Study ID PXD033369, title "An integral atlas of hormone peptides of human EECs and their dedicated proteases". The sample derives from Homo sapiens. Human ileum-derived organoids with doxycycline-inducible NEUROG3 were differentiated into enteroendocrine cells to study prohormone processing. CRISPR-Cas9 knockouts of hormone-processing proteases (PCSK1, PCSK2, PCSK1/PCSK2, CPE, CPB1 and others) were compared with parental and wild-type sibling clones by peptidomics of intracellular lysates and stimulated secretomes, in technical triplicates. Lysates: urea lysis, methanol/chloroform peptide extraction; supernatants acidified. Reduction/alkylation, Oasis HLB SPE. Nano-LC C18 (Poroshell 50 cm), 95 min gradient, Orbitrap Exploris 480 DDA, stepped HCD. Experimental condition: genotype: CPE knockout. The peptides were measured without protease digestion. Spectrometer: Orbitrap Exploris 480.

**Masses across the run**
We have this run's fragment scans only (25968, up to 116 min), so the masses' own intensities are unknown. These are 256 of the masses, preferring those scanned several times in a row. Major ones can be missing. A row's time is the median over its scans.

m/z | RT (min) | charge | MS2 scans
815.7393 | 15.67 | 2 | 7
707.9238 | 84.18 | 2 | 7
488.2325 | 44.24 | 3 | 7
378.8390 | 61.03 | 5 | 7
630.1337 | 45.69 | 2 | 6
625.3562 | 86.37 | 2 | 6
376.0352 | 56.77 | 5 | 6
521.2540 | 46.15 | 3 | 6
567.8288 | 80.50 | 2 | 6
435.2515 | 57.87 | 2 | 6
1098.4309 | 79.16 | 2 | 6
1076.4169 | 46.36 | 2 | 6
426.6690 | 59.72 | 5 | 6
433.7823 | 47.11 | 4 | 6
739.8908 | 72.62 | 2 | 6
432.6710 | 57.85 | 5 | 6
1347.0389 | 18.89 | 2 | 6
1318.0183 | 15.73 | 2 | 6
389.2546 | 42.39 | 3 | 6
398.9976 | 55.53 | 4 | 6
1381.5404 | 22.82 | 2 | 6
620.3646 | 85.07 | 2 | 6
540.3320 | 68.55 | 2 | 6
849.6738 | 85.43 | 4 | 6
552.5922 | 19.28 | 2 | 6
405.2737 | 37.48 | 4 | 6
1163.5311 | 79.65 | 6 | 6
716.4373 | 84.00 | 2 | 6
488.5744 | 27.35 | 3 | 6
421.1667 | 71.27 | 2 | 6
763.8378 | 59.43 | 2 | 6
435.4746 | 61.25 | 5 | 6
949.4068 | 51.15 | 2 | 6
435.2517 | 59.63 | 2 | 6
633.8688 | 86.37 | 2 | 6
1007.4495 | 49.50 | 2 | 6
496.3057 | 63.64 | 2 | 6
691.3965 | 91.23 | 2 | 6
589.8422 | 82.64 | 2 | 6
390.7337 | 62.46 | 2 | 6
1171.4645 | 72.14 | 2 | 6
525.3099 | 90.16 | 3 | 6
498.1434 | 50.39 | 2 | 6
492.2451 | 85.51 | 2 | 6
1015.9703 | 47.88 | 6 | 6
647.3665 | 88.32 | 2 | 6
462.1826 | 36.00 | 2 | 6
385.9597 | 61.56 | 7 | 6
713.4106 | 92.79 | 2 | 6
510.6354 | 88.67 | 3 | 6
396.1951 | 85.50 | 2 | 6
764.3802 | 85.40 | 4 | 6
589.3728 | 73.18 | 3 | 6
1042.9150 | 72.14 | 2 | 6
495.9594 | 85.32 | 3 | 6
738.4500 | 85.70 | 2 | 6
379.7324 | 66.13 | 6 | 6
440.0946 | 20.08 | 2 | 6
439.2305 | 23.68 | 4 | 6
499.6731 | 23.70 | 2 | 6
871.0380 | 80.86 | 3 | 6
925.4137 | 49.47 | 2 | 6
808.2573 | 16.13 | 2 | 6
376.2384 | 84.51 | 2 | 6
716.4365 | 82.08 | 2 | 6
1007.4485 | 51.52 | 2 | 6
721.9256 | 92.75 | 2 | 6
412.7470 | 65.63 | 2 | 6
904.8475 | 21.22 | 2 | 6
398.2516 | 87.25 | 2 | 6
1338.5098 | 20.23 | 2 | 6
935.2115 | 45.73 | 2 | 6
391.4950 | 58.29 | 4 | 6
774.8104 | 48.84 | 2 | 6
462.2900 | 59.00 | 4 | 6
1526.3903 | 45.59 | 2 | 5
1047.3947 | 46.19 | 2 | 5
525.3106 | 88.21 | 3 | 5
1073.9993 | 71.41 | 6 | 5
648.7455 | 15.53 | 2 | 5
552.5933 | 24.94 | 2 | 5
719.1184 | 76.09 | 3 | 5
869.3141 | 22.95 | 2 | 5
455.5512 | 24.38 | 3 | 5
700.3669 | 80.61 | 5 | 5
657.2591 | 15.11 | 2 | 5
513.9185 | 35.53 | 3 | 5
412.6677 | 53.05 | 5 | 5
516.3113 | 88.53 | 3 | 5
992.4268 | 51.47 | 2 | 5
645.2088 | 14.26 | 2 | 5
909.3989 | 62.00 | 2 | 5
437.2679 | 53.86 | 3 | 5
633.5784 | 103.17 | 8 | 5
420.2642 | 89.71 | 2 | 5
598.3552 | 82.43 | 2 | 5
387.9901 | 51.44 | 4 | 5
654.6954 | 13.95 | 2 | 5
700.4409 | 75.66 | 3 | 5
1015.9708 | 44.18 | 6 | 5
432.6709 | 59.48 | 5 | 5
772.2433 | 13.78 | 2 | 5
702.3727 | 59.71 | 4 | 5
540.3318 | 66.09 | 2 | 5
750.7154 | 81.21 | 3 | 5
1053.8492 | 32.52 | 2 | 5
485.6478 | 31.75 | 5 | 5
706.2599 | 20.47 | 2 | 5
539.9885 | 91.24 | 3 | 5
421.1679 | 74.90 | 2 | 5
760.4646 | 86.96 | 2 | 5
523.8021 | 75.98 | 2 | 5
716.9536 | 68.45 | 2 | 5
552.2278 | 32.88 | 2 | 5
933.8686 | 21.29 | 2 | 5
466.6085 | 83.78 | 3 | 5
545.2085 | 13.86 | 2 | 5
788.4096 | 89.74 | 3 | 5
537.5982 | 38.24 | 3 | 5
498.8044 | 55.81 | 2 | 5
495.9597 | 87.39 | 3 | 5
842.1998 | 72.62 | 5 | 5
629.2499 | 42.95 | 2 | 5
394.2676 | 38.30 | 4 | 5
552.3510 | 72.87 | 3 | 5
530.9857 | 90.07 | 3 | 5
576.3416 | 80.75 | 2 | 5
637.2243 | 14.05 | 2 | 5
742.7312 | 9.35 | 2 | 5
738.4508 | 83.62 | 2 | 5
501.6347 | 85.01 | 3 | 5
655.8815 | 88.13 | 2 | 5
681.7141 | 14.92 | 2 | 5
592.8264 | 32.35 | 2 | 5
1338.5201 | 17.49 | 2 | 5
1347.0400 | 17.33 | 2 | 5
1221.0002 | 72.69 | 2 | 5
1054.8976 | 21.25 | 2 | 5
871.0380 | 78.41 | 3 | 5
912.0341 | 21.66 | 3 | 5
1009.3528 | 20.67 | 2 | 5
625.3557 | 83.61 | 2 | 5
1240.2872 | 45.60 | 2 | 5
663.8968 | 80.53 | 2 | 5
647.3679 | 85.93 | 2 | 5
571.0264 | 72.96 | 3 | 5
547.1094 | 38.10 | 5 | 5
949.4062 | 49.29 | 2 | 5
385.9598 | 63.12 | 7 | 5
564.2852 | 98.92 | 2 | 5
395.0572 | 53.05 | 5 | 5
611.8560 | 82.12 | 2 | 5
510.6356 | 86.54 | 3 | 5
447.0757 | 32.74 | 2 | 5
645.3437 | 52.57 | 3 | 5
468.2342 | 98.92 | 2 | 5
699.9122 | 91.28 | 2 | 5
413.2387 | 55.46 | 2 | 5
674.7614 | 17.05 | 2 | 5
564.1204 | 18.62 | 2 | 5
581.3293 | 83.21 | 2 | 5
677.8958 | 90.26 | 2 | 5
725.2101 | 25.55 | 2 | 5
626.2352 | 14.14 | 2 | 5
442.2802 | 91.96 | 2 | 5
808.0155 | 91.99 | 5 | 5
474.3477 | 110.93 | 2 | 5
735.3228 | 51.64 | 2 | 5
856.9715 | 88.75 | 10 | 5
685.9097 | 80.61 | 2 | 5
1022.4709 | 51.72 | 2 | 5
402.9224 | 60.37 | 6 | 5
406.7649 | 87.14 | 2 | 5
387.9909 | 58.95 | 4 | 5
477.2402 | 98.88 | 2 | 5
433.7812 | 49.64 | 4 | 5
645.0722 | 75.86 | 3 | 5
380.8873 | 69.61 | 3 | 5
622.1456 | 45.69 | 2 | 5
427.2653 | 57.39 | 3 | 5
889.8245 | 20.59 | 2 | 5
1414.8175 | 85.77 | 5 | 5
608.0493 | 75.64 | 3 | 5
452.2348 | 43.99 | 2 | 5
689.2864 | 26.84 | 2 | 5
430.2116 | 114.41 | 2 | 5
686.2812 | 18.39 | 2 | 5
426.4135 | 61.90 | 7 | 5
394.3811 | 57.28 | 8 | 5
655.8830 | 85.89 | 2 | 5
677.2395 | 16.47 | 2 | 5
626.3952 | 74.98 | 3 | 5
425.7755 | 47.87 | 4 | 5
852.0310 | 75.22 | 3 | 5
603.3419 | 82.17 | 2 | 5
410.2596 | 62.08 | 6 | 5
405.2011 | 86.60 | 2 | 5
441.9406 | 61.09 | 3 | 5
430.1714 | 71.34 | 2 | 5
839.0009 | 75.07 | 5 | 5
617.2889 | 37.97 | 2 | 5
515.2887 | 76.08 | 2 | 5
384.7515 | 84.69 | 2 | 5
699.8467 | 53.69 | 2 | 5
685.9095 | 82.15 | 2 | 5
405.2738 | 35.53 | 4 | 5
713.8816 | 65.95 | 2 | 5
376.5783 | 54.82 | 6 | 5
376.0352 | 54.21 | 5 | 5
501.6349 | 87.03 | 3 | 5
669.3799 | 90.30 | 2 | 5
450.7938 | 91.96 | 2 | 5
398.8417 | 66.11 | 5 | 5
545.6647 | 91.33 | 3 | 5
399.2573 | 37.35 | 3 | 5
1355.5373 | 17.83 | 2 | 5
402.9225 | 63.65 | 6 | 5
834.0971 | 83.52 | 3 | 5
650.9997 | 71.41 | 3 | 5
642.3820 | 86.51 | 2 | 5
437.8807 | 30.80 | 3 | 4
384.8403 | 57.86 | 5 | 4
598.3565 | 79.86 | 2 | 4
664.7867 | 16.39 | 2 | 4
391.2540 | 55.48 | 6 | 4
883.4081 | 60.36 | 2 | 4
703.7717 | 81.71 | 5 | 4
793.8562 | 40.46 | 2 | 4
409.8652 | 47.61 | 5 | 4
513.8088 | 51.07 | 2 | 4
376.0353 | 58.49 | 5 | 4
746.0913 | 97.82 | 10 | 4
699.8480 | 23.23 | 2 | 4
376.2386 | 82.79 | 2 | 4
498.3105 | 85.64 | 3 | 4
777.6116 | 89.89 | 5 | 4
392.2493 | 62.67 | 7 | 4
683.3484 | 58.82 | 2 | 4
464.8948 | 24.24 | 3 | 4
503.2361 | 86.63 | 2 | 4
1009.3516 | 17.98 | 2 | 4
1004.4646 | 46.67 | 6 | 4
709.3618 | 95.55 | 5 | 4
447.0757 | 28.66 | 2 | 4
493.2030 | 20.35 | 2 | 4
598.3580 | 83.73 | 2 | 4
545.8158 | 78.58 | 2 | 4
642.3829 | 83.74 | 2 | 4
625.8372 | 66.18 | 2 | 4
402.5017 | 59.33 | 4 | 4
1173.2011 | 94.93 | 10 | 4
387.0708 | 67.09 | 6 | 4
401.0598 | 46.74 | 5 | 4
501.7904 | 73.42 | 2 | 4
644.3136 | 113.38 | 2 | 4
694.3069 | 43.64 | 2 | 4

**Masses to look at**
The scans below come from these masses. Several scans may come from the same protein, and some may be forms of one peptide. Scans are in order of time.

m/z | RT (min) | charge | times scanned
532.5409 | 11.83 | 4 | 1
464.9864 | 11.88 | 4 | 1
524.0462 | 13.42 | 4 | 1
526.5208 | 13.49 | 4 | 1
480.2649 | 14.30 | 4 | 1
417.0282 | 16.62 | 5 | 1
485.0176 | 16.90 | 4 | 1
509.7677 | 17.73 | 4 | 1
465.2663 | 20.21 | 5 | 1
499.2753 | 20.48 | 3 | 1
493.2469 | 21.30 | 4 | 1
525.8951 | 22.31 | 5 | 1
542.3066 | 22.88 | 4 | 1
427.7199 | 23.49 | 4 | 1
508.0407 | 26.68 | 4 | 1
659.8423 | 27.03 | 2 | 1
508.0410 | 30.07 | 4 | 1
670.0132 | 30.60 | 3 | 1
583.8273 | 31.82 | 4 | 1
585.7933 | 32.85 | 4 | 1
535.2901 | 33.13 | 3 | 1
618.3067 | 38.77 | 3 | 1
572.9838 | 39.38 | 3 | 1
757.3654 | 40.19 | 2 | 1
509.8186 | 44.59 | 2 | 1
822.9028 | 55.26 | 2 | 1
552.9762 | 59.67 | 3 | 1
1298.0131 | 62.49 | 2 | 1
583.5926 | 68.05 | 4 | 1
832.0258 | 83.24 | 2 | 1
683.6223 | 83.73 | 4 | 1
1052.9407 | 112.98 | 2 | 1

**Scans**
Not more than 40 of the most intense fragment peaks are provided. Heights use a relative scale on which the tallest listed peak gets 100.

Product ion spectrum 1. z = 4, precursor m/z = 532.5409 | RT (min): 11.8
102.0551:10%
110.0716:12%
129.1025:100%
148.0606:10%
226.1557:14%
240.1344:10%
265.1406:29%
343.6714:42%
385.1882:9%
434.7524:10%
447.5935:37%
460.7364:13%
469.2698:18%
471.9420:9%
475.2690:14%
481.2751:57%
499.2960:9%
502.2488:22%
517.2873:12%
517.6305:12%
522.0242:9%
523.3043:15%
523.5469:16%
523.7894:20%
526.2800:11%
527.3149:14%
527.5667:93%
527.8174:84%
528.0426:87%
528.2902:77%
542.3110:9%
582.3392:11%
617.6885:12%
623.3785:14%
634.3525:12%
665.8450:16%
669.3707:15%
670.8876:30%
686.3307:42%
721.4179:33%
Putative peptide: VGRPTASKASKEKTPSPKEE
Confidence in the match: 99%
Source protein: Nuclear ubiquitous casein and cyclin-dependent kinase substrate 1 (NUCKS1, Q9H1E3)
Fragment ions: [(102.0551, "E immonium"), (129.1025, "a2"), (148.0606, "y1"), (226.1557, "int. PK"), (343.6714, "y6(2+)"), (385.1882, "y7-H2O(2+)"), (434.7524, "b9(2+)"), (447.5935, "b13(3+)"), (469.2698, "b10-H2O(2+)"), (481.2751, "b14(3+)"), (502.2488, "y4"), (528.0426, "precursor-H2O(4+)"), (528.2902, "precursor-NH3(4+)"), (542.3110, "b11(2+)"), (582.3392, "b6"), (617.6885, "b18(3+)"), (665.8450, "y12(2+)"), (669.3707, "b7"), (670.8876, "b13(2+)"), (686.3307, "y6"), (721.4179, "b14(2+)")]

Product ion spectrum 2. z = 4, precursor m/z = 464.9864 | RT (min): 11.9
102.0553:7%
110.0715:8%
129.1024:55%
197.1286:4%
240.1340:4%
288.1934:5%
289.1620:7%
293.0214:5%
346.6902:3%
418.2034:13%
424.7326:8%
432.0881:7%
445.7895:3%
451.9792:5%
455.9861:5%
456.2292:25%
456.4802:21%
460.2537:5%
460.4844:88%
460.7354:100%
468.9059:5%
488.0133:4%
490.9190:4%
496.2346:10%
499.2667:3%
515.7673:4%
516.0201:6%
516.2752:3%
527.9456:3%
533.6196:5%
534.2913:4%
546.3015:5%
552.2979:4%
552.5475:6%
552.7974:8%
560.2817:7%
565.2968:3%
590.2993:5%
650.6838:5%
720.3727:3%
Putative peptide: EEKLTHKMEANKENR
Confidence in the match: 99%
Source protein: Stathmin (STMN1, P16949)
Fragment ions: [(102.0553, "a1"), (110.0715, "H immonium"), (289.1620, "y2"), (418.2034, "y3"), (424.7326, "b7-H2O(2+)"), (460.4844, "precursor-H2O(4+)"), (460.7354, "precursor-NH3(4+)"), (490.9190, "y12(3+)"), (496.2346, "y8(2+)"), (499.2667, "b8(2+)"), (533.6196, "y13(3+)"), (546.3015, "y4"), (560.2817, "y9(2+)"), (590.2993, "b10-H2O(2+)"), (720.3727, "b12(2+)")]

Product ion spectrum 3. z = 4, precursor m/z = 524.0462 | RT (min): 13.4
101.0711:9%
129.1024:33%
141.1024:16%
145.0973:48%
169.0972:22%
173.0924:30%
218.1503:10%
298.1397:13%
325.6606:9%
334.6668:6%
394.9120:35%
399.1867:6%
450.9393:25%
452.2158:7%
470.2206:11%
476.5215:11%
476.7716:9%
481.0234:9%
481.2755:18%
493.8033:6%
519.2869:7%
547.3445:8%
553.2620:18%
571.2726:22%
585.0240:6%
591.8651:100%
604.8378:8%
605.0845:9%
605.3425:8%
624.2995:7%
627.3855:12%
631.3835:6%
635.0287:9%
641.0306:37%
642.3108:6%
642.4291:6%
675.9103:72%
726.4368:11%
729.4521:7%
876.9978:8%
Putative peptide: TAPAETATPAPVEKSPAKKKA
Confidence in the match: 99%
Source protein: Histone H1.5 (H1-5, P16401)
Fragment ions: [(141.1024, "int. AP-CO"), (145.0973, "a2"), (169.0972, "int. AP"), (173.0924, "b2"), (218.1503, "y2"), (298.1397, "int. PAE"), (394.9120, "y11(3+)"), (399.1867, "int. PAET"), (450.9393, "y13(3+)"), (452.2158, "b5-H2O"), (470.2206, "b5"), (481.0234, "y19(4+)"), (481.2755, "y19(4+) isotope"), (493.8033, "y9(2+)"), (553.2620, "b6-H2O"), (571.2726, "b6"), (591.8651, "y11(2+)"), (624.2995, "b7-H2O"), (627.3855, "y12(2+)"), (641.0306, "y19(3+)"), (642.3108, "b7"), (642.4291, "y6"), (675.9103, "y13(2+)"), (726.4368, "y14(2+)"), (876.9978, "y17(2+)")]

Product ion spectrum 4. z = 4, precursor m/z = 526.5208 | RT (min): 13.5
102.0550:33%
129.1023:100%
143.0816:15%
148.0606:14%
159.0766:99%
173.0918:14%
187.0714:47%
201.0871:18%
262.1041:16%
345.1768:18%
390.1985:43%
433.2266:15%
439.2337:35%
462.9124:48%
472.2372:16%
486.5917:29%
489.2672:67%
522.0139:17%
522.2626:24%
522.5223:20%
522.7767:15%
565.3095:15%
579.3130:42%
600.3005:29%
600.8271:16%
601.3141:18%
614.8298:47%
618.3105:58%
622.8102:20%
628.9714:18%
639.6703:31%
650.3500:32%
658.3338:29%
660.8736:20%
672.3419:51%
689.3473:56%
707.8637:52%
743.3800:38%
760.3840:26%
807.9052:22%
Putative peptide: DATEKGGEKKEAVAAEVKNE
Confidence in the match: 99%
Source protein: High mobility group nucleosome-binding domain-containing protein 5 (HMGN5, P82970)
Fragment ions: [(102.0550, "E immonium"), (143.0816, "int. AA"), (148.0606, "y1"), (159.0766, "a2"), (173.0918, "int. AT"), (187.0714, "b2"), (201.0871, "int. EA"), (262.1041, "y2"), (345.1768, "y6(2+)"), (390.1985, "y3"), (489.2672, "y4"), (522.0139, "precursor-H2O(4+)"), (522.2626, "precursor-NH3(4+)"), (600.3005, "y5-H2O"), (618.3105, "y5"), (622.8102, "b12(2+)"), (639.6703, "y18(3+)"), (672.3419, "b13(2+)"), (689.3473, "y6"), (707.8637, "b14(2+)"), (743.3800, "b15(2+)"), (760.3840, "y7"), (807.9052, "b16(2+)")]

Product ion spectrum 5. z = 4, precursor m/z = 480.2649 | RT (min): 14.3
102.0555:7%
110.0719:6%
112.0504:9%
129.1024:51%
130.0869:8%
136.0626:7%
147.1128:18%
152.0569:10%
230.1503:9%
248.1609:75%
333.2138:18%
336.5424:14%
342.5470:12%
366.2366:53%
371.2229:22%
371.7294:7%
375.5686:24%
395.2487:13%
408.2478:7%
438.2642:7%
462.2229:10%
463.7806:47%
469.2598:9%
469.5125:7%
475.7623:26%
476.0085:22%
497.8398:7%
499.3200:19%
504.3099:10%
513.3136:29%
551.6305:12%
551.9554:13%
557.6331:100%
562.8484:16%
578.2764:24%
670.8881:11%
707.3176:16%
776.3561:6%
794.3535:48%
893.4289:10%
Putative peptide: TRRIVDGKVVSETNDTK
Confidence in the match: 99%
Source protein: Keratin, type I cytoskeletal 18 (KRT18, P05783) (or a close relative)
Fragment ions: [(102.0555, "E immonium"), (129.1024, "y1-H2O"), (130.0869, "y1-NH3"), (147.1128, "y1"), (230.1503, "y2-H2O"), (248.1609, "y2"), (342.5470, "b9(3+)"), (371.2229, "b6(2+)"), (375.5686, "b10(3+)"), (463.7806, "b8(2+)"), (475.7623, "precursor-H2O(4+)"), (476.0085, "precursor-NH3(4+)"), (504.3099, "b9-H2O(2+)"), (513.3136, "b9(2+)"), (557.6331, "b15(3+)"), (562.8484, "b10(2+)"), (578.2764, "y5"), (670.8881, "b12(2+)"), (707.3176, "y6"), (794.3535, "y7"), (893.4289, "y8")]

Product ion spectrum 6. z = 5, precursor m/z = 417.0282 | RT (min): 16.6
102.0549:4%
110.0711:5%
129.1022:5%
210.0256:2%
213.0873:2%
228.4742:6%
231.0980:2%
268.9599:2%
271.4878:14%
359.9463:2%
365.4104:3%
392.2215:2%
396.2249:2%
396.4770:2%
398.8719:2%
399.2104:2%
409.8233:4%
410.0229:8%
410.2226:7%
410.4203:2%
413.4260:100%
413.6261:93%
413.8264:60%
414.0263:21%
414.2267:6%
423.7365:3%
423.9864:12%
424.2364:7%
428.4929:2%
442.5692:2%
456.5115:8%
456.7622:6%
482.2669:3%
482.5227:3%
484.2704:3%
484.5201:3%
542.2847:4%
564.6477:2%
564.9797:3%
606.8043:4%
Putative peptide: EEIQKKLEAAEERRKSH
Confidence in the match: 90%
Source protein: Stathmin (STMN1, P16949)
Fragment ions: [(102.0549, "a1"), (110.0711, "H immonium"), (228.4742, "y5(3+)"), (231.0980, "a2"), (271.4878, "y6(3+)"), (365.4104, "y15(5+)"), (413.4260, "precursor-H2O(5+)"), (413.6261, "precursor-NH3(5+)"), (413.8264, "precursor-NH3(5+) isotope"), (414.0263, "precursor-NH3(5+) 2nd isotope"), (414.2267, "precursor-NH3(5+) 3rd isotope"), (442.5692, "y11(3+)"), (542.2847, "y9(2+)"), (606.8043, "y10(2+)")]

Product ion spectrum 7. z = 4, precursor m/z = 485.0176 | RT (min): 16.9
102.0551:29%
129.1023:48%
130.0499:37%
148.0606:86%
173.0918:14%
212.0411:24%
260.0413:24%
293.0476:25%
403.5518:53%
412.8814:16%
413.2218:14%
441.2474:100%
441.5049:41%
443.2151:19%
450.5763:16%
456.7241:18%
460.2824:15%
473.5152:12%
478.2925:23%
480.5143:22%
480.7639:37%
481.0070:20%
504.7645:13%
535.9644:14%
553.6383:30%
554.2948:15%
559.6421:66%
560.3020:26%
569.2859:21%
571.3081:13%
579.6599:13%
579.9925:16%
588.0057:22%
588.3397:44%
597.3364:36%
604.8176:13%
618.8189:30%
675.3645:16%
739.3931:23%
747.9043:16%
Putative peptide: AEKREHEKEVLQKAIE
Confidence in the match: 99%
Source protein: Stathmin (STMN1, P16949)
Fragment ions: [(102.0551, "E immonium"), (130.0499, "y1-H2O"), (148.0606, "y1"), (173.0918, "a2"), (412.8814, "b10(3+)"), (450.5763, "b11(3+)"), (460.2824, "y4"), (480.5143, "precursor-H2O(4+)"), (480.7639, "precursor-NH3(4+)"), (504.7645, "b8(2+)"), (535.9644, "b13(3+)"), (559.6421, "b14(3+)"), (569.2859, "b9(2+)"), (571.3081, "y5-NH3"), (579.6599, "y14(3+)"), (579.9925, "y14(3+) isotope"), (588.3397, "y5"), (597.3364, "b15(3+)"), (618.8189, "b10(2+)"), (675.3645, "b11(2+)"), (739.3931, "b12(2+)")]

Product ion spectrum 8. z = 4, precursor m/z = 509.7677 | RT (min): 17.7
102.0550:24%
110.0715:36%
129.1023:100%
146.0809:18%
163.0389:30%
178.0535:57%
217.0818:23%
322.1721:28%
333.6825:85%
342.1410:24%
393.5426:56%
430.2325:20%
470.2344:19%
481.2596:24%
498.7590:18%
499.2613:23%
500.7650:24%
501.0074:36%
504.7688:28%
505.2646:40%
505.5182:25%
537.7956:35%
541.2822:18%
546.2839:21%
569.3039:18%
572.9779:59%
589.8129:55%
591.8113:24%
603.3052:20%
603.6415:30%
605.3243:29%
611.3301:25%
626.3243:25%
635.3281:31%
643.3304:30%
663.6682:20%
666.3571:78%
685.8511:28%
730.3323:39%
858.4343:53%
Putative peptide: DEERISKPGAVSTPVKHAD
Confidence in the match: 99%
Source protein: Tight junction protein 1 (TJP1, Q07157)
Fragment ions: [(102.0550, "E immonium"), (110.0715, "H immonium"), (217.0818, "a2"), (333.6825, "y6(2+)"), (342.1410, "y3"), (393.5426, "y12(3+)"), (470.2344, "y4"), (505.2646, "precursor-H2O(4+)"), (505.5182, "precursor-NH3(4+)"), (541.2822, "y11(2+)"), (569.3039, "y5"), (589.8129, "y12(2+)"), (591.8113, "b11(2+)"), (611.3301, "b17(3+)"), (626.3243, "b12-H2O(2+)"), (635.3281, "b12(2+)"), (666.3571, "y6"), (685.8511, "b13(2+)"), (730.3323, "b6"), (858.4343, "b7")]

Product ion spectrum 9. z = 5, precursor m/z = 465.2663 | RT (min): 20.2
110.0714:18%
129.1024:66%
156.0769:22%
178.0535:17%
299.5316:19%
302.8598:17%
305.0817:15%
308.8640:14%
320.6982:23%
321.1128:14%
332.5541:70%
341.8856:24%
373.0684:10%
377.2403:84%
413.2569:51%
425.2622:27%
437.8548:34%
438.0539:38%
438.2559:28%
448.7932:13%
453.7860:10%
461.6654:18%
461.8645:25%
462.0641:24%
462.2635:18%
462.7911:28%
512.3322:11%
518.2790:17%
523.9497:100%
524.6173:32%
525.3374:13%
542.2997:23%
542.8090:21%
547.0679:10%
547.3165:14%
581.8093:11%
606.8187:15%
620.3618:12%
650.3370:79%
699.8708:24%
Putative peptide: RRIVDGKVVSETNDTKVLRH
Confidence in the match: 90%
Source protein: Keratin, type I cytoskeletal 18 (KRT18, P05783) (or a close relative)
Fragment ions: [(110.0714, "H immonium"), (156.0769, "y1"), (308.8640, "b8(3+)"), (320.6982, "b5(2+)"), (341.8856, "b9(3+)"), (377.2403, "y6(2+)"), (413.2569, "b7(2+)"), (425.2622, "y3"), (453.7860, "b8-H2O(2+)"), (461.6654, "precursor-H2O(5+)"), (461.8645, "precursor-NH3(5+)"), (462.0641, "precursor-NH3(5+) isotope"), (462.2635, "precursor-NH3(5+) 2nd isotope"), (462.7911, "b8(2+)"), (523.9497, "b14(3+)"), (542.2997, "y9(2+)"), (606.8187, "y10(2+)"), (620.3618, "b11(2+)"), (650.3370, "y11(2+)"), (699.8708, "y12(2+)")]

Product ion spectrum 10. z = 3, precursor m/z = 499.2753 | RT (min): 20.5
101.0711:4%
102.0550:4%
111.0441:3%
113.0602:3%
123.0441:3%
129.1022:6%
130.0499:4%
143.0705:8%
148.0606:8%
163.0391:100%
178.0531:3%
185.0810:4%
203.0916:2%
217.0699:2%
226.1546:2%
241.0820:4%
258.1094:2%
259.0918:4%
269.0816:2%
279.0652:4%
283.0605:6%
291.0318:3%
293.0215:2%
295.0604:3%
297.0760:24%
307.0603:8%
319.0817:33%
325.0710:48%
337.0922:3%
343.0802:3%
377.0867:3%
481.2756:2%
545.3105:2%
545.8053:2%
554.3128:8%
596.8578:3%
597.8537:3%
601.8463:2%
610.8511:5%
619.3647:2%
Putative peptide: KPPAQKSIQEIQE
Confidence in the match: 90%
Source protein: Rho GDP-dissociation inhibitor 1 (ARHGDIA, P52565)
Fragment ions: [(101.0711, "Q immonium"), (102.0550, "E immonium"), (130.0499, "y1-H2O"), (148.0606, "y1"), (226.1546, "b2"), (258.1094, "y2-H2O"), (259.0918, "y2-NH3"), (481.2756, "b9-NH3(2+)"), (545.3105, "b10-H2O(2+)"), (545.8053, "b10-NH3(2+)"), (554.3128, "b10(2+)"), (601.8463, "b11-H2O(2+)"), (610.8511, "b11(2+)")]

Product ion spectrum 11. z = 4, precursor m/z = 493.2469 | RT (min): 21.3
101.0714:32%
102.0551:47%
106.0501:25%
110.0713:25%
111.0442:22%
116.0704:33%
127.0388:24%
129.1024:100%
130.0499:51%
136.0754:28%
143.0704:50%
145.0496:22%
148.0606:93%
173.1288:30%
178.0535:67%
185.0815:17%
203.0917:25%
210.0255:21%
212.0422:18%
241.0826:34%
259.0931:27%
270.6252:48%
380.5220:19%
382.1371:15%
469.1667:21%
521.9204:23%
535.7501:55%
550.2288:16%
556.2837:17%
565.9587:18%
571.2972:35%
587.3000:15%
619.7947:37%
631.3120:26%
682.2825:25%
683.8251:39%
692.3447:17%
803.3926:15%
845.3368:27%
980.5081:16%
Putative peptide: DEHSVNYKPPAQKSIQE
Confidence in the match: 99%
Source protein: Rho GDP-dissociation inhibitor 1 (ARHGDIA, P52565)
Fragment ions: [(101.0714, "Q immonium"), (102.0551, "E immonium"), (110.0713, "H immonium"), (130.0499, "y1-H2O"), (136.0754, "Y immonium"), (148.0606, "y1"), (259.0931, "y2-NH3"), (382.1371, "b3"), (469.1667, "b4"), (535.7501, "b9(2+)"), (550.2288, "b5-H2O"), (587.3000, "y5-NH3"), (619.7947, "b11(2+)"), (682.2825, "b6"), (683.8251, "b12(2+)"), (845.3368, "b7"), (980.5081, "y9-NH3")]

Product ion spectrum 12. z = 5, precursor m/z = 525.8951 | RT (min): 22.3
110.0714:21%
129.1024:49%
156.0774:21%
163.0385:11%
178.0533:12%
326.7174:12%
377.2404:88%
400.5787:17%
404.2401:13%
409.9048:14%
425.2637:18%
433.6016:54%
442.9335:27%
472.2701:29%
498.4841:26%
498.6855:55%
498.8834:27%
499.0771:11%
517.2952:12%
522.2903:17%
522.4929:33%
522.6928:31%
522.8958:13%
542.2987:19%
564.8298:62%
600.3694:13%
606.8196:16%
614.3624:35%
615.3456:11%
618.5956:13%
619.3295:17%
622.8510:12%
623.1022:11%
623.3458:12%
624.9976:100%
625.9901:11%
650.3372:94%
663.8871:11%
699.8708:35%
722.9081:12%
Compared with scan 9, this peptide measures about 303.14 Da heavier. Shared peaks include scan 9's y1, y3, y6(2+), y9(2+), y10(2+), y11(2+) and y12(2+). Shifted by that mass, divided by the ion's charge: scan 9's b5(2+) to 472.2701 (b8(2+) here), b7(2+) to 564.8298 (b10(2+) here), b8(2+) to 614.3624 (b11(2+) here), b9(3+) to 442.9335 (b12(3+) here), b14(3+) to 624.9976 (b17(3+) here).
Putative peptide: TTTRRIVDGKVVSETNDTKVLRH
Confidence in the match: 90%
Source protein: Keratin, type I cytoskeletal 18 (KRT18, P05783) (or a close relative)
Fragment ions: [(110.0714, "H immonium"), (156.0774, "y1"), (326.7174, "y5(2+)"), (377.2404, "y6(2+)"), (425.2637, "y3"), (442.9335, "b12(3+)"), (472.2701, "b8(2+)"), (522.2903, "precursor-H2O(5+)"), (522.4929, "precursor-NH3(5+)"), (522.6928, "precursor-NH3(5+) isotope"), (522.8958, "precursor-NH3(5+) 2nd isotope"), (542.2987, "y9(2+)"), (564.8298, "b10(2+)"), (606.8196, "y10(2+)"), (614.3624, "b11(2+)"), (624.9976, "b17(3+)"), (650.3372, "y11(2+)"), (699.8708, "y12(2+)")]

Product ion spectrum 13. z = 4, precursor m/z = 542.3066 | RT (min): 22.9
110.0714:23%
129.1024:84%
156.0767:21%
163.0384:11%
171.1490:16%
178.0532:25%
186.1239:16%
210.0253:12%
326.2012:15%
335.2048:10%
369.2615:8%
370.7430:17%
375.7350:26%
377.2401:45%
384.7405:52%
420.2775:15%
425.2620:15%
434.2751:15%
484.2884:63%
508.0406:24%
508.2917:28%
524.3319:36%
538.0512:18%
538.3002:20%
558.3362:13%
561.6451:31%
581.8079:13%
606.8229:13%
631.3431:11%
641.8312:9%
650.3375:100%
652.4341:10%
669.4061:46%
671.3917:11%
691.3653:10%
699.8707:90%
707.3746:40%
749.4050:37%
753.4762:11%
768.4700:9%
Relative to scan 9, the neutral mass is about 156.10 Da lighter. Recurring here: scan 9's y1, y3, y6(2+), y10(2+), y11(2+) and y12(2+). Moved by the same mass, divided by the ion's charge: that scan's b7(2+) to 335.2048 (b6(2+) here), b8(2+) to 384.7405 (b7(2+) here).
Putative peptide: RIVDGKVVSETNDTKVLRH
Confidence in the match: 99%
Source protein: Keratin, type I cytoskeletal 18 (KRT18, P05783) (or a close relative)
Fragment ions: [(110.0714, "H immonium"), (156.0767, "y1"), (186.1239, "int. GK"), (326.2012, "b6-H2O(2+)"), (335.2048, "b6(2+)"), (369.2615, "b3"), (375.7350, "b7-H2O(2+)"), (377.2401, "y6(2+)"), (384.7405, "b7(2+)"), (425.2620, "y3"), (434.2751, "b8(2+)"), (484.2884, "b4"), (524.3319, "y4"), (538.0512, "precursor-NH3(4+)"), (538.3002, "precursor-NH3(4+) isotope"), (561.6451, "y15(3+)"), (606.8229, "y10(2+)"), (650.3375, "y11(2+)"), (669.4061, "b6"), (691.3653, "y12-NH3(2+)"), (699.8707, "y12(2+)"), (707.3746, "b13(2+)"), (749.4050, "y13(2+)"), (753.4762, "y6"), (768.4700, "b7")]

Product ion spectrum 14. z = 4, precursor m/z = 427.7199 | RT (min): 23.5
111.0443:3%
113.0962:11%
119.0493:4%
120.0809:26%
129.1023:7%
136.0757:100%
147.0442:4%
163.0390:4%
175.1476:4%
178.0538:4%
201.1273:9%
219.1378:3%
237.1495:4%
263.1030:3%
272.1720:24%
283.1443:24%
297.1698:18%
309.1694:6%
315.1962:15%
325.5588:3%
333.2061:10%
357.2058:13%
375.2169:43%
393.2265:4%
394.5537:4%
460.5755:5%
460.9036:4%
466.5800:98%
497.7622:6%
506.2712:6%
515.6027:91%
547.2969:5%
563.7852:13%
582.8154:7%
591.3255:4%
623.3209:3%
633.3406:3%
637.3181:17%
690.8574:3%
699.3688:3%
Putative peptide: YFDTAVSRPGRGEPR
Confidence in the match: 90%
Source protein: HLA class I histocompatibility antigen, C alpha chain (HLA-C, P10321)
Fragment ions: [(120.0809, "F immonium"), (136.0757, "Y immonium"), (263.1030, "int. FD"), (272.1720, "y2"), (283.1443, "a2"), (394.5537, "y11(3+)"), (466.5800, "y13(3+)"), (497.7622, "y9-NH3(2+)"), (506.2712, "y9(2+)"), (515.6027, "y14(3+)"), (547.2969, "y10-NH3(2+)"), (582.8154, "y11-NH3(2+)"), (591.3255, "y11(2+)"), (633.3406, "y12-NH3(2+)"), (690.8574, "y13-NH3(2+)"), (699.3688, "y13(2+)")]

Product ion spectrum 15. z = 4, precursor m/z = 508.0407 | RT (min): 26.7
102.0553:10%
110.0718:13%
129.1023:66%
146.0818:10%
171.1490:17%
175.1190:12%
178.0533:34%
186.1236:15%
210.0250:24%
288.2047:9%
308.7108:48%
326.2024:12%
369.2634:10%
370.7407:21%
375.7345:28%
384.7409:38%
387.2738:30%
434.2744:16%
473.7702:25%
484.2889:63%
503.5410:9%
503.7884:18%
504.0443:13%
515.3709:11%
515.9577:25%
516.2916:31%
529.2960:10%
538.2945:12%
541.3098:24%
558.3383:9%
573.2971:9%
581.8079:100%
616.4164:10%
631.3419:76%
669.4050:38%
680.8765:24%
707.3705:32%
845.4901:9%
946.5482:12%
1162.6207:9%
Relative to scan 13, the neutral mass is about 137.06 Da lighter. Recurring here: that scan's b3, b4, b6, b7(2+), b8(2+) and b13(2+). Shifted by that mass, divided by the ion's charge: that scan's y3 to 288.2047 (y2 here), y4 to 387.2738 (y3 here), y6 to 616.4164 (y5 here), y6(2+) to 308.7108 (y5(2+) here), y10(2+) to 538.2945 (y9(2+) here).
Putative peptide: RIVDGKVVSETNDTKVLR
Confidence in the match: 99%
Source protein: Keratin, type I cytoskeletal 18 (KRT18, P05783) (or a close relative)
Fragment ions: [(102.0553, "E immonium"), (175.1190, "y1"), (186.1236, "int. GK"), (288.2047, "y2"), (308.7108, "y5(2+)"), (326.2024, "b6-H2O(2+)"), (369.2634, "b3"), (375.7345, "b7-H2O(2+)"), (384.7409, "b7(2+)"), (387.2738, "y3"), (434.2744, "b8(2+)"), (473.7702, "y8(2+)"), (484.2889, "b4"), (503.5410, "precursor-H2O(4+)"), (503.7884, "precursor-NH3(4+)"), (515.3709, "y4"), (515.9577, "y14(3+)"), (516.2916, "y14(3+) isotope"), (538.2945, "y9(2+)"), (541.3098, "b5"), (573.2971, "y10-NH3(2+)"), (581.8079, "y10(2+)"), (616.4164, "y5"), (631.3419, "y11(2+)"), (669.4050, "b6"), (680.8765, "y12(2+)"), (707.3705, "b13(2+)"), (845.4901, "y7"), (1162.6207, "y10")]

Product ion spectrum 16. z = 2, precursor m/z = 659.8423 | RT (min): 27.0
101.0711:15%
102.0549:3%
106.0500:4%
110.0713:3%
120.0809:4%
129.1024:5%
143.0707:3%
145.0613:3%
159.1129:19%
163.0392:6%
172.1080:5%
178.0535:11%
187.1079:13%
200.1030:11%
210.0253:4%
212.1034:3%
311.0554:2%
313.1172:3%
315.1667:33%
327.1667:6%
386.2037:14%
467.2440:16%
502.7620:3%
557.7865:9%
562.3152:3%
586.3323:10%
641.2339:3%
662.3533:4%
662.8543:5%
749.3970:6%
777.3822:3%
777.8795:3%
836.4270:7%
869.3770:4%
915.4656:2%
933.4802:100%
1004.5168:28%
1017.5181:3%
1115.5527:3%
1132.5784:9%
Putative peptide: SVQAPSYGARPVS
Confidence in the match: 99%
Source protein: Keratin, type I cytoskeletal 18 (KRT18, P05783) (or a close relative)
Fragment ions: [(101.0711, "Q immonium"), (106.0500, "y1"), (159.1129, "a2"), (172.1080, "int. QA-CO"), (187.1079, "b2"), (200.1030, "int. QA"), (315.1667, "b3"), (386.2037, "b4"), (467.2440, "y9(2+)"), (502.7620, "y10(2+)"), (557.7865, "b11(2+)"), (586.3323, "y6"), (749.3970, "y7"), (836.4270, "y8"), (915.4656, "y9-H2O"), (933.4802, "y9"), (1004.5168, "y10"), (1017.5181, "b10"), (1115.5527, "y11-NH3"), (1132.5784, "y11")]

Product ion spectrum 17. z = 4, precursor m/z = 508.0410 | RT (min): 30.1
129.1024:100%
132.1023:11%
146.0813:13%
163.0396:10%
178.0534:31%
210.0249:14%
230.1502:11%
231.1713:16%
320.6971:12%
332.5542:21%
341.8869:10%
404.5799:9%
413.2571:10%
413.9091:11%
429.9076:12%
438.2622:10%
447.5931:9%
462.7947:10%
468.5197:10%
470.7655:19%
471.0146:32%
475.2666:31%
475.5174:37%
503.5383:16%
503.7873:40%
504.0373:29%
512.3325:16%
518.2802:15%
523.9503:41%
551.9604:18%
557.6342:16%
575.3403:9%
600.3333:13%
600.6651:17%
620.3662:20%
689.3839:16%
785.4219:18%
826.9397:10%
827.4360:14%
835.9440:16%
Relative to scan 9, this peptide measures about 293.16 Da lighter. Shared peaks include scan 9's b5(2+), b7(2+), b8(2+), b9(3+), b11(2+) and b14(3+). Moved by the same mass: scan 9's y3 to 132.1023 (y1 here).
Putative peptide: RRIVDGKVVSETNDTKVL
Confidence in the match: 99%
Source protein: Keratin, type I cytoskeletal 18 (KRT18, P05783) (or a close relative)
Fragment ions: [(132.1023, "y1"), (230.1502, "int. TK"), (231.1713, "y2"), (320.6971, "b5(2+)"), (341.8869, "b9(3+)"), (413.2571, "b7(2+)"), (413.9091, "b11(3+)"), (447.5931, "b12(3+)"), (462.7947, "b8(2+)"), (503.5383, "precursor-H2O(4+)"), (503.7873, "precursor-NH3(4+)"), (504.0373, "precursor-NH3(4+) isotope"), (512.3325, "b9(2+)"), (523.9503, "b14(3+)"), (557.6342, "b15(3+)"), (575.3403, "y5"), (600.3333, "b16(3+)"), (600.6651, "b16(3+) isotope"), (620.3662, "b11(2+)"), (689.3839, "y6"), (785.4219, "b14(2+)"), (826.9397, "b15-H2O(2+)"), (827.4360, "b15-NH3(2+)"), (835.9440, "b15(2+)")]

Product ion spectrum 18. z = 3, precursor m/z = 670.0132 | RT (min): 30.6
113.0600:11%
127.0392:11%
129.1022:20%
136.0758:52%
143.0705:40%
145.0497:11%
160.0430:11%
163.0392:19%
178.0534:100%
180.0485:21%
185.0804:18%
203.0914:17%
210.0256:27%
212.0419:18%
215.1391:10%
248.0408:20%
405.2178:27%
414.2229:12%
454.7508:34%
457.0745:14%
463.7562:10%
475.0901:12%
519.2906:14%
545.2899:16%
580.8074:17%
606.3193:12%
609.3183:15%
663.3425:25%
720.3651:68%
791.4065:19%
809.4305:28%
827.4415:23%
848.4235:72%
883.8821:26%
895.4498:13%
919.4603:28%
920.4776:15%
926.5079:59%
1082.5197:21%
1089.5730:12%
Putative peptide: ARPVSSAASVYAGAGGSGSRIS
Confidence in the match: 90%
Source protein: Keratin, type I cytoskeletal 18 (KRT18, P05783) (or a close relative)
Fragment ions: [(136.0758, "Y immonium"), (405.2178, "b9-H2O(2+)"), (414.2229, "b9(2+)"), (454.7508, "b10-H2O(2+)"), (463.7562, "b10(2+)"), (519.2906, "y5"), (545.2899, "b11(2+)"), (580.8074, "b12(2+)"), (606.3193, "y6"), (609.3183, "b13(2+)"), (663.3425, "y7"), (720.3651, "y8"), (791.4065, "y9"), (809.4305, "b9-H2O"), (827.4415, "b9"), (848.4235, "y10"), (895.4498, "b20(2+)"), (919.4603, "y11"), (926.5079, "b10"), (1082.5197, "y12"), (1089.5730, "b11")]

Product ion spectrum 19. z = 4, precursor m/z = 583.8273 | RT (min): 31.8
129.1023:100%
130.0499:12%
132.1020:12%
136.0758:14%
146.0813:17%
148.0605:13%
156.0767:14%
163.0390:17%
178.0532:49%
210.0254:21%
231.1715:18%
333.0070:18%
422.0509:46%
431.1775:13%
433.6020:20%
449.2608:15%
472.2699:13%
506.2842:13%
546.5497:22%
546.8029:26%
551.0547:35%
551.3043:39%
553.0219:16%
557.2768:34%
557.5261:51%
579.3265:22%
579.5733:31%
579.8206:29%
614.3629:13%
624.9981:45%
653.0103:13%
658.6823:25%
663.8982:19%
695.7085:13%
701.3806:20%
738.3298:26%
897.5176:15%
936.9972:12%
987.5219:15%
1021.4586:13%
Against scan 12, the neutral mass is about 293.16 Da lighter. Shared peaks include scan 12's b8(2+), b11(2+) and b17(3+). Shifted by that mass: scan 12's y3 to 132.1020 (y1 here).
Putative peptide: TTTRRIVDGKVVSETNDTKVL
Confidence in the match: 90%
Source protein: Keratin, type I cytoskeletal 18 (KRT18, P05783) (or a close relative)
Fragment ions: [(132.1020, "y1"), (231.1715, "y2"), (472.2699, "b8(2+)"), (579.3265, "precursor-H2O(4+)"), (579.5733, "precursor-NH3(4+)"), (579.8206, "precursor-NH3(4+) isotope"), (614.3629, "b11(2+)"), (624.9981, "b17(3+)"), (658.6823, "b18(3+)"), (663.8982, "b12(2+)"), (701.3806, "b19(3+)"), (936.9972, "b17(2+)"), (987.5219, "b18(2+)")]

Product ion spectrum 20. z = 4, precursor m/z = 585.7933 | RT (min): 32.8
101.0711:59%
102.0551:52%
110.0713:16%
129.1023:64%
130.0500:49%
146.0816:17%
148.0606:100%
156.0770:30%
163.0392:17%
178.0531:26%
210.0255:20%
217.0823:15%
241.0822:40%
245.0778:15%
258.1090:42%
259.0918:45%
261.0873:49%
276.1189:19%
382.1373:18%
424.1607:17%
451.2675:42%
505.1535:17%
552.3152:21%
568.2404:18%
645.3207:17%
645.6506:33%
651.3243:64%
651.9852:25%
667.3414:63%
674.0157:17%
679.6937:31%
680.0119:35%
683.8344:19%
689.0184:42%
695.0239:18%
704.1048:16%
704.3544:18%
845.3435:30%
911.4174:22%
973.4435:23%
Relative to scan 11, this peptide measures about 370.19 Da heavier. Shared peaks include scan 11's b3, b7, b12(2+) and y1.
Putative peptide: DEHSVNYKPPAQKSIQEIQE
Confidence in the match: 90%
Source protein: Rho GDP-dissociation inhibitor 1 (ARHGDIA, P52565)
Fragment ions: [(101.0711, "Q immonium"), (102.0551, "E immonium"), (110.0713, "H immonium"), (130.0500, "y1-H2O"), (148.0606, "y1"), (217.0823, "a2"), (245.0778, "b2"), (258.1090, "y2-H2O"), (259.0918, "y2-NH3"), (276.1189, "y2"), (382.1373, "b3"), (568.2404, "b5"), (651.3243, "b17(3+)"), (683.8344, "b12(2+)"), (689.0184, "b18(3+)"), (845.3435, "b7"), (973.4435, "b8")]

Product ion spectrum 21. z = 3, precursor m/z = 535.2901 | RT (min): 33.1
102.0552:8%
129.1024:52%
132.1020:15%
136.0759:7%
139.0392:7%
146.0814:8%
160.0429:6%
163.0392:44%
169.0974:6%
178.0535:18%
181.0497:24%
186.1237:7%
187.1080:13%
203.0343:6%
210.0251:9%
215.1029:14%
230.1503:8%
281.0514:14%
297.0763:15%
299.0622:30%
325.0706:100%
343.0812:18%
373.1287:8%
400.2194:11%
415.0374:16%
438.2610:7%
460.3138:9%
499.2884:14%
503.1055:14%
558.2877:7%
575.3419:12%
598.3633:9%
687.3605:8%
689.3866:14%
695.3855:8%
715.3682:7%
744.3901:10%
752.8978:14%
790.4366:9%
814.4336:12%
Relative to scan 17, this peptide measures about 425.29 Da lighter. The peaks in common include that scan's y1, y5 and y6.
Putative peptide: VDGKVVSETNDTKVL
Confidence in the match: 99%
Source protein: Keratin, type I cytoskeletal 18 (KRT18, P05783) (or a close relative)
Fragment ions: [(102.0552, "E immonium"), (132.1020, "y1"), (187.1080, "a2"), (215.1029, "b2"), (400.2194, "b4"), (460.3138, "y4"), (499.2884, "b5"), (575.3419, "y5"), (598.3633, "b6"), (687.3605, "b13(2+)"), (689.3866, "y6"), (695.3855, "y13(2+)"), (744.3901, "y14-NH3(2+)"), (752.8978, "y14(2+)"), (790.4366, "y7"), (814.4336, "b8")]

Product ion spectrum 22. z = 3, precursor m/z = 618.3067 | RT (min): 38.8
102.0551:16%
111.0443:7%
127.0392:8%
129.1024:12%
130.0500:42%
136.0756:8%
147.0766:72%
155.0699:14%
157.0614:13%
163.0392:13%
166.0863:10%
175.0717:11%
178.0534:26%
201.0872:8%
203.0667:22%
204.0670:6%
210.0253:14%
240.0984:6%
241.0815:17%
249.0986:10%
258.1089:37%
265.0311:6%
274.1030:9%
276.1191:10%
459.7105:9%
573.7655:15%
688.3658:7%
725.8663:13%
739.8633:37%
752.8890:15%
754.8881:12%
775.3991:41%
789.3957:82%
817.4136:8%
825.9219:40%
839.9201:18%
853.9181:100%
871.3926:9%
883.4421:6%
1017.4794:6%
Putative peptide: SDAASPRGEPRAPWVEQ
Confidence in the match: 99%
Source protein: HLA class I histocompatibility antigen, C alpha chain (HLA-C, P10321)
Fragment ions: [(102.0551, "E immonium"), (130.0500, "y1-NH3"), (147.0766, "y1"), (175.0717, "a2"), (203.0667, "b2"), (258.1089, "y2-H2O"), (274.1030, "b3"), (276.1191, "y2"), (739.8633, "b14(2+)"), (754.8881, "y13(2+)"), (789.3957, "b15(2+)"), (817.4136, "y15-NH3(2+)"), (825.9219, "y15(2+)"), (853.9181, "b16(2+)"), (871.3926, "b9"), (883.4421, "y16(2+)")]

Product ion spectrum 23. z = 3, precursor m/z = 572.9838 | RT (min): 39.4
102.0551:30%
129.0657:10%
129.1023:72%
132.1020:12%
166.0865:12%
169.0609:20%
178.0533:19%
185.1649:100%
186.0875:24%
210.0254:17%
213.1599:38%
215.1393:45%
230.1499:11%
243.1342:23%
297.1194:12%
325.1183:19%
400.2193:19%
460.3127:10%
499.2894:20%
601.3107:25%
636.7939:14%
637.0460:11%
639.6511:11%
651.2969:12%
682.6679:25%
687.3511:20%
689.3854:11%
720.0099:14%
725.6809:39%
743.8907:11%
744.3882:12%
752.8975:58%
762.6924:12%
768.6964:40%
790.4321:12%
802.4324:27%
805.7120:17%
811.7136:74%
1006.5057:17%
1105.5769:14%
Against scan 21, the neutral mass is about 113.08 Da heavier. Shared peaks include that scan's y1, y4, y6, y7 and y14(2+). Moved by the same mass, divided by the ion's charge: that scan's b13(2+) to 743.8907 (b14(2+) here).
Putative peptide: IVDGKVVSETNDTKVL
Confidence in the match: 99%
Source protein: Keratin, type I cytoskeletal 18 (KRT18, P05783) (or a close relative)
Fragment ions: [(102.0551, "E immonium"), (132.1020, "y1"), (185.1649, "a2"), (213.1599, "b2"), (400.2193, "int. VDGK"), (460.3127, "y4"), (689.3854, "y6"), (743.8907, "b14(2+)"), (744.3882, "y14-NH3(2+)"), (752.8975, "y14(2+)"), (790.4321, "y7"), (802.4324, "y15(2+)"), (1006.5057, "y9"), (1105.5769, "y10")]

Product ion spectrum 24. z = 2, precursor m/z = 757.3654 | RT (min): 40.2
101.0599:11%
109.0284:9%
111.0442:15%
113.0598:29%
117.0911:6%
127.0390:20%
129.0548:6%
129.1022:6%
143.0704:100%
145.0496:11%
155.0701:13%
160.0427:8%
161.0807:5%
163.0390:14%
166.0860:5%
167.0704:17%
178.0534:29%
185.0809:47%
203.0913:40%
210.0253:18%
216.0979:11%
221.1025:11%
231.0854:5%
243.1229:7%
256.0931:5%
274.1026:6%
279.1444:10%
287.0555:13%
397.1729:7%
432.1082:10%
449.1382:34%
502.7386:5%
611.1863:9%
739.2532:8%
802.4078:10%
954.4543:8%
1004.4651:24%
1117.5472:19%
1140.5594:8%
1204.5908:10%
Putative peptide: ARDSVSSVSDISQY
Confidence in the match: 90%
Source protein: Epidermal growth factor receptor kinase substrate 8 (EPS8, Q12929)
Fragment ions: [(397.1729, "y3"), (502.7386, "b10(2+)"), (802.4078, "b8"), (1004.4651, "b10"), (1117.5472, "b11"), (1204.5908, "b12")]

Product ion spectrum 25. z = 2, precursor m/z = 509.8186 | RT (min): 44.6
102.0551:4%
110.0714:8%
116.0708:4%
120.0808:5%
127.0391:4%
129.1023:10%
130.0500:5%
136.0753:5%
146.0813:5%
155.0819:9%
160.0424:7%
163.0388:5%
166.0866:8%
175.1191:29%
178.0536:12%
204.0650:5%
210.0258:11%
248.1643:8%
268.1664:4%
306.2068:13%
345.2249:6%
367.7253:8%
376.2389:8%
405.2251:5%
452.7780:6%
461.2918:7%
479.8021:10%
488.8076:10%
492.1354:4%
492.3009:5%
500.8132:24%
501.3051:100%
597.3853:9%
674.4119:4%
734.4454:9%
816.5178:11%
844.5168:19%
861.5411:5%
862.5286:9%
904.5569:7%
Putative peptide: PGLHLRGIR
Confidence in the match: 99%
Source protein: Tubulointerstitial nephritis antigen-like (TINAGL1, Q9GZM7)
Fragment ions: [(110.0714, "H immonium"), (155.0819, "b2"), (175.1191, "y1"), (268.1664, "b3"), (345.2249, "y3"), (367.7253, "y6-NH3(2+)"), (376.2389, "y6(2+)"), (405.2251, "b4"), (452.7780, "y8-NH3(2+)"), (461.2918, "y8(2+)"), (500.8132, "precursor-H2O(2+)"), (501.3051, "precursor-NH3(2+)"), (597.3853, "y5-NH3"), (674.4119, "b6"), (734.4454, "y6-NH3"), (816.5178, "a8"), (844.5168, "b8"), (904.5569, "y8-NH3")]

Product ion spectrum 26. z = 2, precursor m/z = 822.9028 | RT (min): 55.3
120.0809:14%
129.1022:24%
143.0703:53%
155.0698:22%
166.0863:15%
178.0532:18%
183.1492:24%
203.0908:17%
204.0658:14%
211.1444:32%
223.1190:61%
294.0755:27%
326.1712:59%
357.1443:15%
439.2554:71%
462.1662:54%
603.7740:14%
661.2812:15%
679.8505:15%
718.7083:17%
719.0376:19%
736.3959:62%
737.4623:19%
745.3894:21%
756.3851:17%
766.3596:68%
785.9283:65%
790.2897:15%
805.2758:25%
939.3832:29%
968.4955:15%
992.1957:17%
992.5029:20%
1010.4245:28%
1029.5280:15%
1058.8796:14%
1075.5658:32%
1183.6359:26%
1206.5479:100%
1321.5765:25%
Putative peptide: IPLDPVAGYKEPAC(cam)D
Confidence in the match: 99%
Source protein: Alpha-2-HS-glycoprotein (AHSG, P12763, Bos taurus), a common contaminant
Fragment ions: [(183.1492, "a2"), (211.1444, "b2"), (294.0755, "y2"), (326.1712, "int. PLD"), (439.2554, "b4"), (462.1662, "y4"), (603.7740, "y11(2+)"), (756.3851, "b14(2+)"), (766.3596, "y14(2+)"), (939.3832, "y8"), (1010.4245, "y9"), (1183.6359, "b11"), (1206.5479, "y11"), (1321.5765, "y12")]

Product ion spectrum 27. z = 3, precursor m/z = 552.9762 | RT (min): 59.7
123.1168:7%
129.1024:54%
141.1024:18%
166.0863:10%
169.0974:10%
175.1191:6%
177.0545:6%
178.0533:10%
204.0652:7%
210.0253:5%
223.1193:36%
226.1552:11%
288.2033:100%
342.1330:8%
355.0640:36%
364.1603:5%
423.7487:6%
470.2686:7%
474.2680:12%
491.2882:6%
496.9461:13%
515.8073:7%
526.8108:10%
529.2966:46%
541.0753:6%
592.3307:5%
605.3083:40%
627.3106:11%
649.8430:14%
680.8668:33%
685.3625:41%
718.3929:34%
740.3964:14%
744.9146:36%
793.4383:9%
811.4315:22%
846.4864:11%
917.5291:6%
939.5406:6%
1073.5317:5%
Putative peptide: APKSQDLAKIMADIR
Confidence in the match: 99%
Source protein: Keratin, type I cytoskeletal 18 (KRT18, P05783) (or a close relative)
Fragment ions: [(141.1024, "a2"), (169.0974, "b2"), (175.1191, "y1"), (226.1552, "int. PK"), (288.2033, "y2"), (423.7487, "y7(2+)"), (470.2686, "b9(2+)"), (474.2680, "y4"), (496.9461, "y13(3+)"), (515.8073, "y9(2+)"), (526.8108, "b10(2+)"), (529.2966, "y14(3+)"), (592.3307, "b11(2+)"), (605.3083, "y5"), (627.3106, "b6"), (680.8668, "y12(2+)"), (685.3625, "b13(2+)"), (718.3929, "y6"), (740.3964, "b7"), (744.9146, "y13(2+)"), (793.4383, "y14(2+)"), (811.4315, "b8"), (846.4864, "y7"), (917.5291, "y8")]

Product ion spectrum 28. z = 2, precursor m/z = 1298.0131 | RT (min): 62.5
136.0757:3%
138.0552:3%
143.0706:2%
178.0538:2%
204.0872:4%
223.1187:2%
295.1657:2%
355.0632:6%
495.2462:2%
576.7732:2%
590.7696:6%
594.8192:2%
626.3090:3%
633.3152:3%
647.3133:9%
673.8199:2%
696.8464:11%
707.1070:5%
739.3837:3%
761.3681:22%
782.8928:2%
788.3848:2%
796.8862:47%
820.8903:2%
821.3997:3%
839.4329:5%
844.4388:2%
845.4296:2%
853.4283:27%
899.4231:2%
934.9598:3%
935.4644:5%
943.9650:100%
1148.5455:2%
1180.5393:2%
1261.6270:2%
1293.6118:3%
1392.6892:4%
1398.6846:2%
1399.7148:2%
Putative peptide: none found

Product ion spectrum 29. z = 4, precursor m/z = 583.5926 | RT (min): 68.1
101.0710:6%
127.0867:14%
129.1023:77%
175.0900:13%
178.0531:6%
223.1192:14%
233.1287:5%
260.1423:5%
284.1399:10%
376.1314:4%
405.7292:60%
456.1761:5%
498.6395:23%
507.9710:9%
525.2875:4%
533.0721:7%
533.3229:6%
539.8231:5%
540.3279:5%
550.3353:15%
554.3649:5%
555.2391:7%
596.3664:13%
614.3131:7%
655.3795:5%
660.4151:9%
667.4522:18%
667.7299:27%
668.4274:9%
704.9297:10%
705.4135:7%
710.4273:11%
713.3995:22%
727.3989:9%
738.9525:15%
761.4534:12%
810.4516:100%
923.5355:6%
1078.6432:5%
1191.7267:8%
Putative peptide: AMKPWIQPKTKVIPYVRYL
Confidence in the match: 99%
Source protein: Alpha-S2-casein (CSN1S2, P02663, Bos taurus), a common contaminant
Fragment ions: [(101.0710, "Q immonium"), (175.0900, "a2"), (260.1423, "int. MK"), (284.1399, "int. PW"), (405.7292, "y6(2+)"), (507.9710, "b13(3+)"), (533.0721, "y17(4+)"), (533.3229, "y17(4+) isotope"), (540.3279, "b14(3+)"), (550.3353, "y4"), (554.3649, "int. PKTKV"), (614.3131, "b5"), (655.3795, "b11(2+)"), (667.4522, "int. PKTKVI"), (667.7299, "y16(3+)"), (710.4273, "y17(3+)"), (713.3995, "y5"), (727.3989, "b6"), (738.9525, "y12(2+)"), (761.4534, "b13(2+)"), (810.4516, "y6"), (923.5355, "y7")]

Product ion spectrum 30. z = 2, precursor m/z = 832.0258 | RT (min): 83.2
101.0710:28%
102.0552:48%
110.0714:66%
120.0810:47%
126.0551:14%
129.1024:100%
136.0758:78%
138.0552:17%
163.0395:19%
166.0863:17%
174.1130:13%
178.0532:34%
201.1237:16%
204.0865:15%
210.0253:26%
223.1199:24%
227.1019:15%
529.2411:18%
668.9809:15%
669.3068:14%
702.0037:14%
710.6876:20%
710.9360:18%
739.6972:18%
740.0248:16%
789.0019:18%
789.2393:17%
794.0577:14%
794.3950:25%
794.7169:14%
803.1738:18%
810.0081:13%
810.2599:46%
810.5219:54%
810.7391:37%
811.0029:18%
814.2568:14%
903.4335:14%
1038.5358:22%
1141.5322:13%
Putative peptide: unassigned

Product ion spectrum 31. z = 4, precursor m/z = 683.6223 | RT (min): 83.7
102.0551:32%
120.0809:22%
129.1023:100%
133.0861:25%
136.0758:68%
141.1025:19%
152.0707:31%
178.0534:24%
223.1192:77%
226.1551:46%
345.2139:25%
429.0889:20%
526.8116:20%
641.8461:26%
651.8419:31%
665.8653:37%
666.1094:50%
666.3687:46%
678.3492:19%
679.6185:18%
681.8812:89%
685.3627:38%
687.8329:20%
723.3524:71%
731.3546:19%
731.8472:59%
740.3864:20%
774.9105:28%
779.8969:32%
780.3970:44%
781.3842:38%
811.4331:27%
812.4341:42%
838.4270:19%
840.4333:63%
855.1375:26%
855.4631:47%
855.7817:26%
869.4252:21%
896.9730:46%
Compared with scan 27, this peptide measures about 1074.55 Da heavier. Shared peaks include scan 27's b7, b8, b10(2+) and b13(2+). Moved by the same mass, divided by the ion's charge: scan 27's y13(3+) to 855.1375 (y22(3+) here).
Putative peptide: APKSQDLAKIMADIRAQYDELARK
Confidence in the match: 90%
Source protein: Keratin, type I cytoskeletal 18 (KRT18, P05783) (or a close relative)
Fragment ions: [(102.0551, "E immonium"), (129.1023, "y1-H2O"), (136.0758, "Y immonium"), (141.1025, "a2"), (526.8116, "b10(2+)"), (665.8653, "y23(4+)"), (681.8812, "y11(2+)"), (685.3627, "b13(2+)"), (740.3864, "b7"), (774.9105, "y13(2+)"), (811.4331, "b8"), (812.4341, "y21(3+)"), (840.4333, "y14(2+)"), (855.1375, "y22(3+)"), (855.4631, "b16(2+)"), (896.9730, "y15(2+)")]

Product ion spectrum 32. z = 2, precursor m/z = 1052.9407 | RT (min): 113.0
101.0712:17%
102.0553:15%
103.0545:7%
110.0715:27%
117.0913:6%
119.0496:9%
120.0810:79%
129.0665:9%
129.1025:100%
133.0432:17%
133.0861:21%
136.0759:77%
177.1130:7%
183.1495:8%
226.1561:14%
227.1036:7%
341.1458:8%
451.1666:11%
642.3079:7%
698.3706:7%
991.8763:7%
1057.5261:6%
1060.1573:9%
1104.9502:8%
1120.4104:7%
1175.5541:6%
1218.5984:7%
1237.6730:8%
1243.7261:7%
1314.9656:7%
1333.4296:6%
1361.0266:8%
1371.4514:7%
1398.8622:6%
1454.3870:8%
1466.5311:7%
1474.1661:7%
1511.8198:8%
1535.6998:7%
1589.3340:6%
Putative peptide: unknown

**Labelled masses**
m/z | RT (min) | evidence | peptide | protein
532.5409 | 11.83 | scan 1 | VGRPTASKASKEKTPSPKEE | NUCKS1
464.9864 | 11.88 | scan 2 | EEKLTHKMEANKENR | STMN1
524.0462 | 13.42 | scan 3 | TAPAETATPAPVEKSPAKKKA | H1-5
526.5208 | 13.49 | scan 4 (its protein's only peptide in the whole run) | DATEKGGEKKEAVAAEVKNE | HMGN5 (rests on one peptide)
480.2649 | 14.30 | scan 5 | TRRIVDGKVVSETNDTK | KRT18 (or a close relative)
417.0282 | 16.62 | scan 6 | EEIQKKLEAAEERRKSH | STMN1
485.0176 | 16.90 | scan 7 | AEKREHEKEVLQKAIE | STMN1
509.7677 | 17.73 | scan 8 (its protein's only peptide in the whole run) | DEERISKPGAVSTPVKHAD | TJP1 (rests on one peptide)
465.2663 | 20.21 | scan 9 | RRIVDGKVVSETNDTKVLRH | KRT18 (or a close relative)
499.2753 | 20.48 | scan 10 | KPPAQKSIQEIQE | ARHGDIA
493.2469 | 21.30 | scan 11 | DEHSVNYKPPAQKSIQE | ARHGDIA
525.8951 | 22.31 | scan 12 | TTTRRIVDGKVVSETNDTKVLRH | KRT18 (or a close relative)
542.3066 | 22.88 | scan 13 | RIVDGKVVSETNDTKVLRH | KRT18 (or a close relative)
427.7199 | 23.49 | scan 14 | YFDTAVSRPGRGEPR | HLA-C
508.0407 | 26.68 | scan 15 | RIVDGKVVSETNDTKVLR | KRT18 (or a close relative)
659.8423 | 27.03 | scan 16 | SVQAPSYGARPVS | KRT18 (or a close relative)
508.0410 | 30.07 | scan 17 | RRIVDGKVVSETNDTKVL | KRT18 (or a close relative)
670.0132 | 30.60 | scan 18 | ARPVSSAASVYAGAGGSGSRIS | KRT18 (or a close relative)
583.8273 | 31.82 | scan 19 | TTTRRIVDGKVVSETNDTKVL | KRT18 (or a close relative)
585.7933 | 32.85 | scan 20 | DEHSVNYKPPAQKSIQEIQE | ARHGDIA
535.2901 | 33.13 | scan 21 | VDGKVVSETNDTKVL | KRT18 (or a close relative)
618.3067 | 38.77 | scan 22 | SDAASPRGEPRAPWVEQ | HLA-C
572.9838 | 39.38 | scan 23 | IVDGKVVSETNDTKVL | KRT18 (or a close relative)
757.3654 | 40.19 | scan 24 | ARDSVSSVSDISQY | EPS8
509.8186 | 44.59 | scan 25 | PGLHLRGIR | TINAGL1
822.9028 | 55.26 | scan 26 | IPLDPVAGYKEPAC(cam)D | AHSG of Bos taurus, a contaminant
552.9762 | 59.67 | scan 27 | APKSQDLAKIMADIR | KRT18 (or a close relative)
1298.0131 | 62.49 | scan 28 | unlabelled | -
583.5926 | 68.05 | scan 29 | AMKPWIQPKTKVIPYVRYL | CSN1S2 of Bos taurus, a contaminant
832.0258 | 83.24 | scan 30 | unlabelled | -
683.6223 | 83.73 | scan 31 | APKSQDLAKIMADIRAQYDELARK | KRT18 (or a close relative)
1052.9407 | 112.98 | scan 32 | unlabelled | -

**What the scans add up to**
- Scans 2, 6 and 7: 3 peptides of Stathmin (STMN1, P16949). These scans cover residues 48-64, 73-88 and 98-112 of its 149 residues.
- Scans 5, 9, 12, 13, 15, 16, 17, 18, 19, 21, 23, 27 and 31: 13 peptides of Keratin, type I cytoskeletal 18 (KRT18, P05783). These scans cover residues 18-47, 239-262 and 408-430 of its 430 residues.
- Scans 10, 11 and 20: 3 peptides of Rho GDP-dissociation inhibitor 1 (ARHGDIA, P52565). These scans cover residues 21-40 of its 204 residues.
- Scans 14 and 22: 2 peptides of HLA class I histocompatibility antigen, C alpha chain (HLA-C, P10321). These scans cover residues 31-45 and 62-78 of its 366 residues.